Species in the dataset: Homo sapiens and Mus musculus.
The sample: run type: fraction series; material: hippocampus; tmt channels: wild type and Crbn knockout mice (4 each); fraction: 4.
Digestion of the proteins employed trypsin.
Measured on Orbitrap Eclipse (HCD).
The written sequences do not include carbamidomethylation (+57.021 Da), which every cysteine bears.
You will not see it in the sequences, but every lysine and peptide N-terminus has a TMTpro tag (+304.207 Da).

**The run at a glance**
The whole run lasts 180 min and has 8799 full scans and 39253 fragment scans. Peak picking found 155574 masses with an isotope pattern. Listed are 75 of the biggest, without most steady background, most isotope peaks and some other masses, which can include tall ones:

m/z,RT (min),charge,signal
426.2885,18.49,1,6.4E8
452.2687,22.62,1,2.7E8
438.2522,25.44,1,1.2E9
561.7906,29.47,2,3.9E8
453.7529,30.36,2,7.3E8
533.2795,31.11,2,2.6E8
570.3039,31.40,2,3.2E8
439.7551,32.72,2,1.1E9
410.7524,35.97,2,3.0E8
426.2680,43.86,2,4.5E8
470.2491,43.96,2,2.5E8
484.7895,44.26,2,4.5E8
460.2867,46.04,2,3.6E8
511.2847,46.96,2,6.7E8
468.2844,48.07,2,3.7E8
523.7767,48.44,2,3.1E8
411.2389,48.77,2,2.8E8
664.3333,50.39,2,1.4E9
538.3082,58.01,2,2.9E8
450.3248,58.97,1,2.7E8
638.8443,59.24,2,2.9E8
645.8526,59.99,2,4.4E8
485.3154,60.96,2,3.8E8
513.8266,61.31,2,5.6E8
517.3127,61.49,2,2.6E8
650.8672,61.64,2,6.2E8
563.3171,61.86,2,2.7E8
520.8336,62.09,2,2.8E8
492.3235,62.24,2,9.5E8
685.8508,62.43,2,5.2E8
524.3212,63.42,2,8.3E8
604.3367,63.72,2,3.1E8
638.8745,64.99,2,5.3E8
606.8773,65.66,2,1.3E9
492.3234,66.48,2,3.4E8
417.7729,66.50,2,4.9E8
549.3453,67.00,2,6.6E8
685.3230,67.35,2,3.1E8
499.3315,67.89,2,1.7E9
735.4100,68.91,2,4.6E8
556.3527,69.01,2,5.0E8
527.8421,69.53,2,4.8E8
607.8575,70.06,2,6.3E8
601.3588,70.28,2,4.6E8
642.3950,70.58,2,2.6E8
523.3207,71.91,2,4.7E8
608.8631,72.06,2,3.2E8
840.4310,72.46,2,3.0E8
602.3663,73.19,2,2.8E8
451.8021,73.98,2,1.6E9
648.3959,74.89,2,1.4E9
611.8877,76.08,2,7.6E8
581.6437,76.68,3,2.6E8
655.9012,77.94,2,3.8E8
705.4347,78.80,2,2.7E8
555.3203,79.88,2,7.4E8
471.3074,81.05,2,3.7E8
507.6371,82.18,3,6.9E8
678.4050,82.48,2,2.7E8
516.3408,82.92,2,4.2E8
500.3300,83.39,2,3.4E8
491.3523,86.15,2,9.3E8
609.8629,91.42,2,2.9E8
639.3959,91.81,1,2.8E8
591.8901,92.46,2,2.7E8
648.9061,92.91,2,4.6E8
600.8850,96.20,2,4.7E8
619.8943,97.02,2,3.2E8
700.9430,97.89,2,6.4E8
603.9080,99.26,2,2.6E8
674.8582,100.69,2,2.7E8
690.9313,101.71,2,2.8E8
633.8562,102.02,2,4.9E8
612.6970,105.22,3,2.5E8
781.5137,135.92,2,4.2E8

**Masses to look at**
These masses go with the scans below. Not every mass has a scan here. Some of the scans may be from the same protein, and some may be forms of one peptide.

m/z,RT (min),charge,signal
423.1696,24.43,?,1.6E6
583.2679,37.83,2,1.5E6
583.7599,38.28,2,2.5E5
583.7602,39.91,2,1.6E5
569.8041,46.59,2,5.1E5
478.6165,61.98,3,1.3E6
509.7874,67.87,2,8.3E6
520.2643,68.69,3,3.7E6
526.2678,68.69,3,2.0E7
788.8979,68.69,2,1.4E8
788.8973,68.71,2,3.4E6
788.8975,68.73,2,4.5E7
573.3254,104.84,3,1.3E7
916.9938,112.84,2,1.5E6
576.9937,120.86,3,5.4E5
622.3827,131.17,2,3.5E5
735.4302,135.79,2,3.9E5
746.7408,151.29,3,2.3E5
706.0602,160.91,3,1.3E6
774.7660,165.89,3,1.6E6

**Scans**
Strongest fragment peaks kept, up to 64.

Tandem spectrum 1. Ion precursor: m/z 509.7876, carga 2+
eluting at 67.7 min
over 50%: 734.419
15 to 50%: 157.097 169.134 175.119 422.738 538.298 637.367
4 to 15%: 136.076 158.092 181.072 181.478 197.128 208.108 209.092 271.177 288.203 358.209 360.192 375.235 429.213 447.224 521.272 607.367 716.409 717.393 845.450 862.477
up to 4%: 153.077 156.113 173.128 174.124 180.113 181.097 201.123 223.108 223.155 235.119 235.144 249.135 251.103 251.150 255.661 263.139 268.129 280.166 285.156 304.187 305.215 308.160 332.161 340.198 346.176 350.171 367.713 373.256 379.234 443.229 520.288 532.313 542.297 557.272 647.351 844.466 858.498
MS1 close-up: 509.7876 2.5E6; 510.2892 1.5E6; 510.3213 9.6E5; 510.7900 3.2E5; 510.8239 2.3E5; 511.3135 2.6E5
Best candidate: no confident match

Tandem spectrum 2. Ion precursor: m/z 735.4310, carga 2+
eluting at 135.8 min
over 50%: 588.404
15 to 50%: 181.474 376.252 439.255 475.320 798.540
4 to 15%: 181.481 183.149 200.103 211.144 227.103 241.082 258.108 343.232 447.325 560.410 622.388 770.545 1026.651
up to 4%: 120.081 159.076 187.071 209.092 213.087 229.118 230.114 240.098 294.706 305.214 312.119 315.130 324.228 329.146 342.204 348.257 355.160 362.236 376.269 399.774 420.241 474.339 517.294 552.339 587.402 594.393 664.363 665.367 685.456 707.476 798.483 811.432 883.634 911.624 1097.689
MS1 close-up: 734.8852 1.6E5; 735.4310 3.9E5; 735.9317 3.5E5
Best candidate: AVLPLLDAQEP - 0.99
Peak identities:
ion	m/z
int. DA-28	159.076
int. LP-28	183.149
int. DA	187.071
int. AQ	200.103
int. LP	211.144
y2-18	227.103
int. LD	229.118
int. QE-28	230.114
int. QE-18	240.098
int. QE	258.108
whole tag	305.214
int. DAQ	315.130
int. LPL	324.228
int. AQE	329.146
int. LLD	342.204
a1	348.257
y3-18	355.160
b1	376.252
int. PLLD	439.255
a2	447.325
b2	475.320
a3	560.410
b3	588.404
b4	685.456
a5	770.545
b5	798.540
a6	883.634
b6	911.624
b7	1026.651
b8	1097.689

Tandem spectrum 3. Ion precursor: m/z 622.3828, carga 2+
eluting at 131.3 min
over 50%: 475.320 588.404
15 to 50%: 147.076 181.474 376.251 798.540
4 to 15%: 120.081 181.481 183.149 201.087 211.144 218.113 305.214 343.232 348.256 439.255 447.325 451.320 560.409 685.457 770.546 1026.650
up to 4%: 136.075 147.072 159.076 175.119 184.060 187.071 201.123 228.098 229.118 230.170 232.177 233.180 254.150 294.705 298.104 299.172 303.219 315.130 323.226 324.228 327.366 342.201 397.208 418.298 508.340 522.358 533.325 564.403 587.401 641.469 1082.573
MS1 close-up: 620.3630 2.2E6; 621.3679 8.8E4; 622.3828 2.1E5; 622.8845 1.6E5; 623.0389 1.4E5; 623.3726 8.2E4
Against scan 2, this peptide measures about 226.10 Da lighter. Recurring here: that scan's b1, b2, b3, b4, b5 and b7.
Best candidate: AVLPLLDAQ - 0.99
Peak identities:
ion	m/z
y1	147.076
int. DA-28	159.076
int. LP-28	183.149
int. DA	187.071
y2-17	201.087
int. LD-28	201.123
int. LP	211.144
y2	218.113
int. LD	229.118
whole tag	305.214
y3-18	315.130
int. LPL	324.228
int. LLD	342.201
a1	348.256
b1	376.251
int. PLLD	439.255
a2	447.325
b2	475.320
a3	560.409
b3	588.404
b4	685.457
a5	770.546
b5	798.540
b7	1026.650

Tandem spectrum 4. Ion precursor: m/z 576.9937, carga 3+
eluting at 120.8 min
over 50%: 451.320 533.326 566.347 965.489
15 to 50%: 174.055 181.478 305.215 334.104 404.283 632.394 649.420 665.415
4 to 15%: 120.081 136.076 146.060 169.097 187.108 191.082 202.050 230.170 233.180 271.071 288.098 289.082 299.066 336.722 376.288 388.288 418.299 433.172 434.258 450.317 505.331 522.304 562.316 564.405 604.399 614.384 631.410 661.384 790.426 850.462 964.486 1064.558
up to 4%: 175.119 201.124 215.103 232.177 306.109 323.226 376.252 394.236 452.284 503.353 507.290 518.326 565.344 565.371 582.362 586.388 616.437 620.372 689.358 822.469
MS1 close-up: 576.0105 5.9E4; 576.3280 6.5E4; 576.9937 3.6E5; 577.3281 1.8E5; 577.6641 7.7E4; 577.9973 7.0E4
Best candidate: VEVW(+31.99)DVVDK - 0.90
Peak identities:
ion	m/z
int. DV-28	187.108
int. DV	215.103
whole tag	305.215
int. W(+31.99)D-28	306.109
int. W(+31.99)D	334.104
a1	376.288
b1	404.283
int. VW(+31.99)D	433.172
y1	451.320
a2	505.331
b2	533.326
y2	566.347
a3	604.399
b3-18	614.384
b3	632.394
y3	665.415
a4	822.469
b4	850.462
b5	965.489
b6	1064.558

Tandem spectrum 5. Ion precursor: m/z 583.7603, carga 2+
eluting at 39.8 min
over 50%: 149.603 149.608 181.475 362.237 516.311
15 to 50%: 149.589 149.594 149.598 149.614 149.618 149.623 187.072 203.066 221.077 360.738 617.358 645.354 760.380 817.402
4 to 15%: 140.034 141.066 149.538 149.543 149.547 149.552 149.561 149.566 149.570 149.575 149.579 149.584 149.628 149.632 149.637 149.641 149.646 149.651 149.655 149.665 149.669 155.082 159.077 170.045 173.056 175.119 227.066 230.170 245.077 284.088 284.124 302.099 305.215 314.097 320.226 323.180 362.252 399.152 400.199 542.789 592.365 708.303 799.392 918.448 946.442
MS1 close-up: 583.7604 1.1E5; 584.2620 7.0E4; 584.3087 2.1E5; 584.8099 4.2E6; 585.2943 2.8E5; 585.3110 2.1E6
Best candidate: GPGEN(+0.98)GEDS - 0.99
Peak identities:
ion	m/z
y2-18	203.066
y2	221.077
int. GEN(+0.98)-18	284.088
int. PGE	284.124
int. GEN(+0.98)	302.099
whole tag	305.215
b1	362.237
int. PGEN(+0.98)	399.152
b3	516.311
a4	617.358
b4	645.354
b5	760.380
b6-18	799.392
b6	817.402
a7	918.448
b7	946.442

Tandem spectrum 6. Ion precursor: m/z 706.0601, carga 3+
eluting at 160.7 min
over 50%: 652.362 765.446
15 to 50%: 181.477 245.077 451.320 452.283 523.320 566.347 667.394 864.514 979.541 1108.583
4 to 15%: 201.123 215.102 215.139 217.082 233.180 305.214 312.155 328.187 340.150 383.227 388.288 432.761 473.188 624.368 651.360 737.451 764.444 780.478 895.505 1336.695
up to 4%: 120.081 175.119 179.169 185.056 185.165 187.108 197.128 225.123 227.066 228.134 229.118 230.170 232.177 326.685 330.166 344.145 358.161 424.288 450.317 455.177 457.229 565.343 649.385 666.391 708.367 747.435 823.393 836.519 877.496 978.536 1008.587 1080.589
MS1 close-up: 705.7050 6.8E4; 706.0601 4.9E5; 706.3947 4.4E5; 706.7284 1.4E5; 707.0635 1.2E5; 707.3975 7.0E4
Best candidate: FAELVDELDLTDK - 0.99
Peak identities:
ion	m/z
immonium F	120.081
int. VD-28	187.108
int. LT-18	197.128
int. LD-28	201.123
int. VD	215.102
int. LT	215.139
int. TD	217.082
int. DE-18	227.066
int. LD	229.118
int. DE	245.077
whole tag	305.214
int. DLT-18	312.155
int. LVD	328.187
int. DLT	330.166
int. DEL-18	340.150
int. VDE	344.145
int. DEL	358.161
a1	424.288
y1	451.320
b1	452.283
int. ELVD	457.229
int. DELD	473.188
b2	523.320
y2	566.347
a3	624.368
y3-18	649.385
b3	652.362
y3	667.394
a4	737.451
b4-18	747.435
b4	765.446
y4	780.478
a5	836.519
b5	864.514
y5-18	877.496
y5	895.505
b6	979.541
y6	1008.587
a7	1080.589
b7	1108.583
b9	1336.695

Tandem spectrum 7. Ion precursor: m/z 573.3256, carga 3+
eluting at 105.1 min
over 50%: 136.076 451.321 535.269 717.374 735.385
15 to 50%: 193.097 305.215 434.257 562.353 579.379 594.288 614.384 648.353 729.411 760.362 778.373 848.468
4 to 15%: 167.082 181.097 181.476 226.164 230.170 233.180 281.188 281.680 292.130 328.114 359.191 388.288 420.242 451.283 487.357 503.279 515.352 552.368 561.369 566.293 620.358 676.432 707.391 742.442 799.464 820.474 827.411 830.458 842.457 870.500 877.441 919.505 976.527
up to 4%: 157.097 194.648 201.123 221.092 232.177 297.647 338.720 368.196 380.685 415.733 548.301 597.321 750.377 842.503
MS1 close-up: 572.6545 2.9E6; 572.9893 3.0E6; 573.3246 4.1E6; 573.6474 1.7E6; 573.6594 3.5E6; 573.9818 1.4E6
Best candidate: DDLSLAGYQK - 0.99
Peak identities:
ion	m/z
immonium Y	136.076
int. GY-28	193.097
int. LS	201.123
int. GY	221.092
y1^2	226.164
y2-17^2	281.680
int. YQ	292.130
whole tag	305.215
b1	420.242
y1	451.321
b2	535.269
y2-18	561.369
y2-17	562.353
y2	579.379
a3	620.358
b3	648.353
a4	707.391
b4-18	717.374
b4	735.385
y3	742.442
y4	799.464
a5	820.474
b5-18	830.458
b5	848.468
y5	870.500
b6	919.505
b7	976.527

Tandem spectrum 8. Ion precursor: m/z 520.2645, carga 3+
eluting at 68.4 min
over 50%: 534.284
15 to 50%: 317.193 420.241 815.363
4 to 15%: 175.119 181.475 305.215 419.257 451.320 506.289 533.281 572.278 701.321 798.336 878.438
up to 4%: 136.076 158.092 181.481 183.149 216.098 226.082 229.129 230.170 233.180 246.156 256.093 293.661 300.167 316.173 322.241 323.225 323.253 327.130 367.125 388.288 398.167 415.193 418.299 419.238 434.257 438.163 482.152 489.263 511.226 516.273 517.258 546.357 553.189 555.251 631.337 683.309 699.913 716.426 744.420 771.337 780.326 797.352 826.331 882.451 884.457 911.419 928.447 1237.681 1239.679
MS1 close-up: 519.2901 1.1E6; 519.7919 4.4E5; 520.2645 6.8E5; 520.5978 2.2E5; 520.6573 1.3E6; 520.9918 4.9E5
Best candidate: DNPLNEGT(-18.01)DAAR - 0.85; or something unlisted - 0.15
Peak identities:
ion	m/z
y1-17	158.092
y1	175.119
y2-17	229.129
y2	246.156
int. GT(-18.01)D	256.093
y3-17	300.167
whole tag	305.215
y3	317.193
int. GT(-18.01)DA	327.130
y4-17	415.193
b1	420.241
a2	506.289
b2-18	516.273
b2-17	517.258
b2	534.284
y6-17	555.251
y6	572.278
b3	631.337
y7-18	683.309
y7	701.321
a4	716.426
b4	744.420
y8-18	797.352
y8-17	798.336
y8	815.363
y9-17	911.419
y9	928.447

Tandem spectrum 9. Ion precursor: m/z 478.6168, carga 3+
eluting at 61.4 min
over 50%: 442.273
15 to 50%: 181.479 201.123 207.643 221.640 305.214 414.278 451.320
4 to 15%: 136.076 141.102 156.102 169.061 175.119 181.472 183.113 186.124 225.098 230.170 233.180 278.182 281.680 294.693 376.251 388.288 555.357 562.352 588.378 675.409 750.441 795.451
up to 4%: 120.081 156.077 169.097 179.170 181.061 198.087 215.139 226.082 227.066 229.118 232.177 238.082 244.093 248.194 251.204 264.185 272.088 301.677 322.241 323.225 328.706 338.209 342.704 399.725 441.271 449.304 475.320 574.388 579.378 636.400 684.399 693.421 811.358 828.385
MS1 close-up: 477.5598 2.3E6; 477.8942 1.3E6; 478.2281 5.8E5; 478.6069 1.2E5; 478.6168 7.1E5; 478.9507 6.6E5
Best candidate: HLEGGGQK - 0.99
Peak identities:
ion	m/z
b1^2	221.640
int. EGG-18	226.082
int. EGG	244.093
b2^2	278.182
y2-17^2	281.680
whole tag	305.214
b3^2	342.704
b5^2	399.725
a1	414.278
b1	442.273
y1	451.320
b2	555.357
y2-17	562.352
y2	579.378
y3	636.400
y4-18	675.409
b3	684.399
y4	693.421
y5	750.441

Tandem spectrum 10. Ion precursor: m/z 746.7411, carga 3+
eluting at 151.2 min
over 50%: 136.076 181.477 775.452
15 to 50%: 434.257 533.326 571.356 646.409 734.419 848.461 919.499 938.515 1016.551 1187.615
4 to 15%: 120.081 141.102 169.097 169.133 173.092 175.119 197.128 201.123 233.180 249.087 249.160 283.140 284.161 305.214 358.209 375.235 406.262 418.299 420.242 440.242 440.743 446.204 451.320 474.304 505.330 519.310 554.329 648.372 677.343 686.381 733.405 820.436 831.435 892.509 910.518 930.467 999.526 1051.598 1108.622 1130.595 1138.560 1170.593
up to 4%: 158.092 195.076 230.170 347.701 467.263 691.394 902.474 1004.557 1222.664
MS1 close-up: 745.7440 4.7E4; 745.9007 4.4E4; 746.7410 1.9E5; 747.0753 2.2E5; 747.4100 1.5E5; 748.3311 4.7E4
Best candidate: EVLEYLGNPANYPVSIR - 0.99
Peak identities:
ion	m/z
immonium Y	136.076
int. PA-28	141.102
y1-17	158.092
int. PA	169.097
int. PV-28	169.133
y1	175.119
int. PV	197.128
int. SI	201.123
int. NPA	283.140
int. PVS	284.161
whole tag	305.214
y3-17	358.209
y3	375.235
a1	406.262
b1	434.257
int. PANY	446.204
y4	474.304
a2	505.330
b2	533.326
y5-17	554.329
y5	571.356
b3	646.409
y6	734.419
b4	775.452
y7-17	831.435
y7	848.461
y8-17	902.474
a5	910.518
y8	919.499
b5	938.515
y9-17	999.526
y9	1016.551
b6	1051.598
b7	1108.622
y10	1130.595
y11-17	1170.593
y11	1187.615
b8	1222.664

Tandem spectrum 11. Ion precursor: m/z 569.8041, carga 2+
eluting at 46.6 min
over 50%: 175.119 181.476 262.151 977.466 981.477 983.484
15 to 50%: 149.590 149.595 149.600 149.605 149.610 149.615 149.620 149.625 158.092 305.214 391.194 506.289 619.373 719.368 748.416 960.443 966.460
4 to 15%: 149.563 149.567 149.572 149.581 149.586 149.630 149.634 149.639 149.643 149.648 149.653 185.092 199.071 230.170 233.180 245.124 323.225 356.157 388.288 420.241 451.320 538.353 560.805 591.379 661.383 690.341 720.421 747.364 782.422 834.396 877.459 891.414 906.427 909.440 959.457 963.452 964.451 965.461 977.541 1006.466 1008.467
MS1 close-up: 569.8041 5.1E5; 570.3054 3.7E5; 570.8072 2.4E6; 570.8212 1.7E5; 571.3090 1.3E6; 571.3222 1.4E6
Best candidate: SGGLEESR - 0.99
Peak identities:
ion	m/z
y1-17	158.092
y1	175.119
y2-17	245.124
y2	262.151
whole tag	305.214
y3	391.194
b3	506.289
a4	591.379
b4	619.373
y6	690.341
a5	720.421
y7	747.364
b5	748.416
b6	877.459

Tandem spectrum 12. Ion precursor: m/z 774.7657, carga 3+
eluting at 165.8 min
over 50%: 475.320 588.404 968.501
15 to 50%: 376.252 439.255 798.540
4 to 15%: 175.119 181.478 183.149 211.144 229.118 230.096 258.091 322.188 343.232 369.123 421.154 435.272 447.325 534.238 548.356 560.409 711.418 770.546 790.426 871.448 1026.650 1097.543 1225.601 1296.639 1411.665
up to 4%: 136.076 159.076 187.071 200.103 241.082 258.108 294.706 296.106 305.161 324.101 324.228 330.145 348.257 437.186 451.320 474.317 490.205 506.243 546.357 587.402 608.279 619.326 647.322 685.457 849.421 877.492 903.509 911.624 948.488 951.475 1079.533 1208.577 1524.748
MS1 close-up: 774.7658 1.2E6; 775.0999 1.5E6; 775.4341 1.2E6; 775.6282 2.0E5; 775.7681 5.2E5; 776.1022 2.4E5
Against scan 2, the neutral mass is about 852.43 Da heavier. Recurring here: scan 2's b1, b2, b3, b4, b5, b6 and b7.
Best candidate: AVLPLLDAQEPCYLLFR - 0.99
Peak identities:
ion	m/z
immonium Y	136.076
int. DA-28	159.076
y1	175.119
int. LP-28	183.149
int. DA	187.071
int. AQ	200.103
int. LP	211.144
int. LD	229.118
int. PC-28	230.096
int. PC	258.091
int. QE	258.108
int. CY-28	296.106
y2-17	305.161
y2	322.188
int. CY	324.101
int. LPL	324.228
a1	348.257
b1	376.252
int. PCY	421.154
y3	435.272
int. CYL	437.186
int. PLLD	439.255
a2	447.325
b2	475.320
int. PCYL	534.238
y4	548.356
a3	560.409
b3	588.404
int. PCYLL	647.322
b4	685.457
y5	711.418
a5	770.546
b5	798.540
y6	871.448
b6	911.624
y7-17	951.475
y7	968.501
b7	1026.650
y8-18	1079.533
y8	1097.543
y9-17	1208.577
y9	1225.601
y10	1296.639
y11	1411.665
y12	1524.748

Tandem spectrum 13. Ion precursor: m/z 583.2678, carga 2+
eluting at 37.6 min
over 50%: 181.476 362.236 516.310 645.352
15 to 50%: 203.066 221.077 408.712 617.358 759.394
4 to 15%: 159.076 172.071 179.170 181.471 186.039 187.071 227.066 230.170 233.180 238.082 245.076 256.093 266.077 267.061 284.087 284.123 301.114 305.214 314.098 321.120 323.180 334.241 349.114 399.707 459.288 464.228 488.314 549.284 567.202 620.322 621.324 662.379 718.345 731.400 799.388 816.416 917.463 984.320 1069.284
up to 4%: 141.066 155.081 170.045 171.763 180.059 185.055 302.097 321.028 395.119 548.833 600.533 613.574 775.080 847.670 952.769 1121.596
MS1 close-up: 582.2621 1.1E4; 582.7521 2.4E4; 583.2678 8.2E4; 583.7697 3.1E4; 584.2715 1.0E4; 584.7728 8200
Against scan 5, this peptide measures about 0.99 Da lighter. Recurring here: scan 5's b1, b3, b4 and y2. Moved by the same mass: that scan's b5 to 759.394, b6 to 816.416.
Best candidate: GPGENGEDS - 0.99
Peak identities:
ion	m/z
int. PG	155.081
int. GE-28	159.076
int. NG	172.071
int. GE	187.071
y2-18	203.066
y2	221.077
int. ED-18	227.066
int. ED	245.076
int. GED-18	284.087
int. PGE	284.123
int. GEN	301.114
int. GED	302.097
whole tag	305.214
a1	334.241
b1	362.236
b2	459.288
a3	488.314
b3	516.310
a4	617.358
b4	645.352
a5	731.400
b5	759.394
b6-17	799.388
b6	816.416

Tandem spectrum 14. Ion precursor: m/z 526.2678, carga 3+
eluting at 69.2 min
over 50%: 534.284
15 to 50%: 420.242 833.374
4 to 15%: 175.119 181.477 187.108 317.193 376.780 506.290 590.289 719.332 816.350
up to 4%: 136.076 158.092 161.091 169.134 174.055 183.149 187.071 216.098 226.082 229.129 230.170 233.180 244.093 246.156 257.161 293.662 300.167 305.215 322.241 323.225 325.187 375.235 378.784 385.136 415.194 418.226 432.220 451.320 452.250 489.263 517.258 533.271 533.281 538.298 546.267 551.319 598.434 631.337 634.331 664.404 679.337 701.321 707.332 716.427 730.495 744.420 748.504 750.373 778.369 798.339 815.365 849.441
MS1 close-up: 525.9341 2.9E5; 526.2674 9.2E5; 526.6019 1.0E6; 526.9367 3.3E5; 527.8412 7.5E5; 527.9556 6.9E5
Against scan 8, this peptide measures about 18.01 Da heavier. The peaks in common include scan 8's b1, b2, b3, b4, y1, y2 and y3. Moved by the same mass: that scan's y6 to 590.289, y7 to 719.332, y8 to 833.374.
Best candidate: DNPLNEGTDAAR - 0.99
Peak identities:
ion	m/z
y1-17	158.092
y1	175.119
int. EG	187.071
int. NE-28	216.098
int. NE-18	226.082
y2-17	229.129
int. NE	244.093
y2	246.156
y3-17	300.167
whole tag	305.215
y3	317.193
int. NPL	325.187
y4-17	415.194
b1	420.242
y4	432.220
a2	506.290
b2-17	517.258
y5	533.271
b2	534.284
y6	590.289
b3	631.337
y7-18	701.321
a4	716.427
y7	719.332
b4	744.420
y8-18	815.365
y8-17	816.350
y8	833.374

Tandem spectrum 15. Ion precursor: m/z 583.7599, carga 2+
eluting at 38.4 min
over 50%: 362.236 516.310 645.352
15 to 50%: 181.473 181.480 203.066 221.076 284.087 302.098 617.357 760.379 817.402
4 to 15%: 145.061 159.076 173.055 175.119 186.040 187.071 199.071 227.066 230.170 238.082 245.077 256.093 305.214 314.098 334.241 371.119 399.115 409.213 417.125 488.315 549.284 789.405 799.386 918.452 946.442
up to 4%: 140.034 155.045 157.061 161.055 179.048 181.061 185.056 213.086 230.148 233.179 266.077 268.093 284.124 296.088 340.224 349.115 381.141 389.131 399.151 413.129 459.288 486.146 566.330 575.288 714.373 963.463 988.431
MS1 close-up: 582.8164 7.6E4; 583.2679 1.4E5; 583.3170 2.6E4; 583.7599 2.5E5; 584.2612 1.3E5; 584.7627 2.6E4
Same precursor as scan 5. The peaks in common include scan 5's b1, b3, b4, b5, b6, b7 and y2.
Best candidate: GPGEN(+0.98)GEDS - 0.99
Peak identities:
ion	m/z
int. N(+0.98)G-28	145.061
int. GE-28	159.076
int. N(+0.98)G	173.055
int. GE	187.071
y2-18	203.066
y2	221.076
int. EN(+0.98)-18	227.066
int. EN(+0.98)	245.077
int. GEN(+0.98)-18	284.087
int. PGE	284.124
int. GEN(+0.98)	302.098
whole tag	305.214
a1	334.241
b1	362.236
y4-18	389.131
int. PGEN(+0.98)	399.151
int. N(+0.98)GED	417.125
b2	459.288
a3	488.315
b3	516.310
a4	617.357
b4	645.352
b5	760.379
a6	789.405
b6-18	799.386
b6	817.402
a7	918.452
b7	946.442

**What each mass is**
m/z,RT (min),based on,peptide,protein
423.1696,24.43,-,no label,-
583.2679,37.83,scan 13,GPGENGEDS,Twf2
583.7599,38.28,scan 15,GPGEN(+0.98)GEDS,Twf2
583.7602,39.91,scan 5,GPGEN(+0.98)GEDS,Twf2
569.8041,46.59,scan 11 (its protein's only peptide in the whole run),SGGLEESR,Zswim8 (rests on one peptide)
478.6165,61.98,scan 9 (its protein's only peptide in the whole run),HLEGGGQK,Gbf1 (rests on one peptide)
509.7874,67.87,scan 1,no label,-
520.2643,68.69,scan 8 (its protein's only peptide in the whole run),DNPLNEGT(-18.01)DAAR,Syngr1 (rests on one peptide)
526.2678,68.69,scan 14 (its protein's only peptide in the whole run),DNPLNEGTDAAR,Syngr1 (rests on one peptide)
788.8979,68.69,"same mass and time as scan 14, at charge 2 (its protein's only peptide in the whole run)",DNPLNEGTDAAR,Syngr1 (rests on one peptide)
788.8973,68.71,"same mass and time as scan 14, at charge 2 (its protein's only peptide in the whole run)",DNPLNEGTDAAR,Syngr1 (rests on one peptide)
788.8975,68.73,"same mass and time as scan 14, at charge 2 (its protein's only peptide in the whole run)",DNPLNEGTDAAR,Syngr1 (rests on one peptide)
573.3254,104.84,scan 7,DDLSLAGYQK,Twf2
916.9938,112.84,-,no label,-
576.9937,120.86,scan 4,VEVW(+31.99)DVVDK,Rabl6
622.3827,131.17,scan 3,AVLPLLDAQ,Twf2
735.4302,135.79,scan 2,AVLPLLDAQEP,Twf2
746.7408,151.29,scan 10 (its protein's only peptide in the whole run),EVLEYLGNPANYPVSIR,Trappc4 (rests on one peptide)
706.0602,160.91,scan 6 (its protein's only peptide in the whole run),FAELVDELDLTDK,Daam2 (rests on one peptide)
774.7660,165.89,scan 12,AVLPLLDAQEPCYLLFR,Twf2

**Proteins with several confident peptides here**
- Scans 2, 3, 5, 7, 12, 13 and 15: 5 peptides of Twinfilin-2 (Twf2, Q9Z0P5). These scans cover residues 56-72, 127-136 and 341-349 of its 349 residues.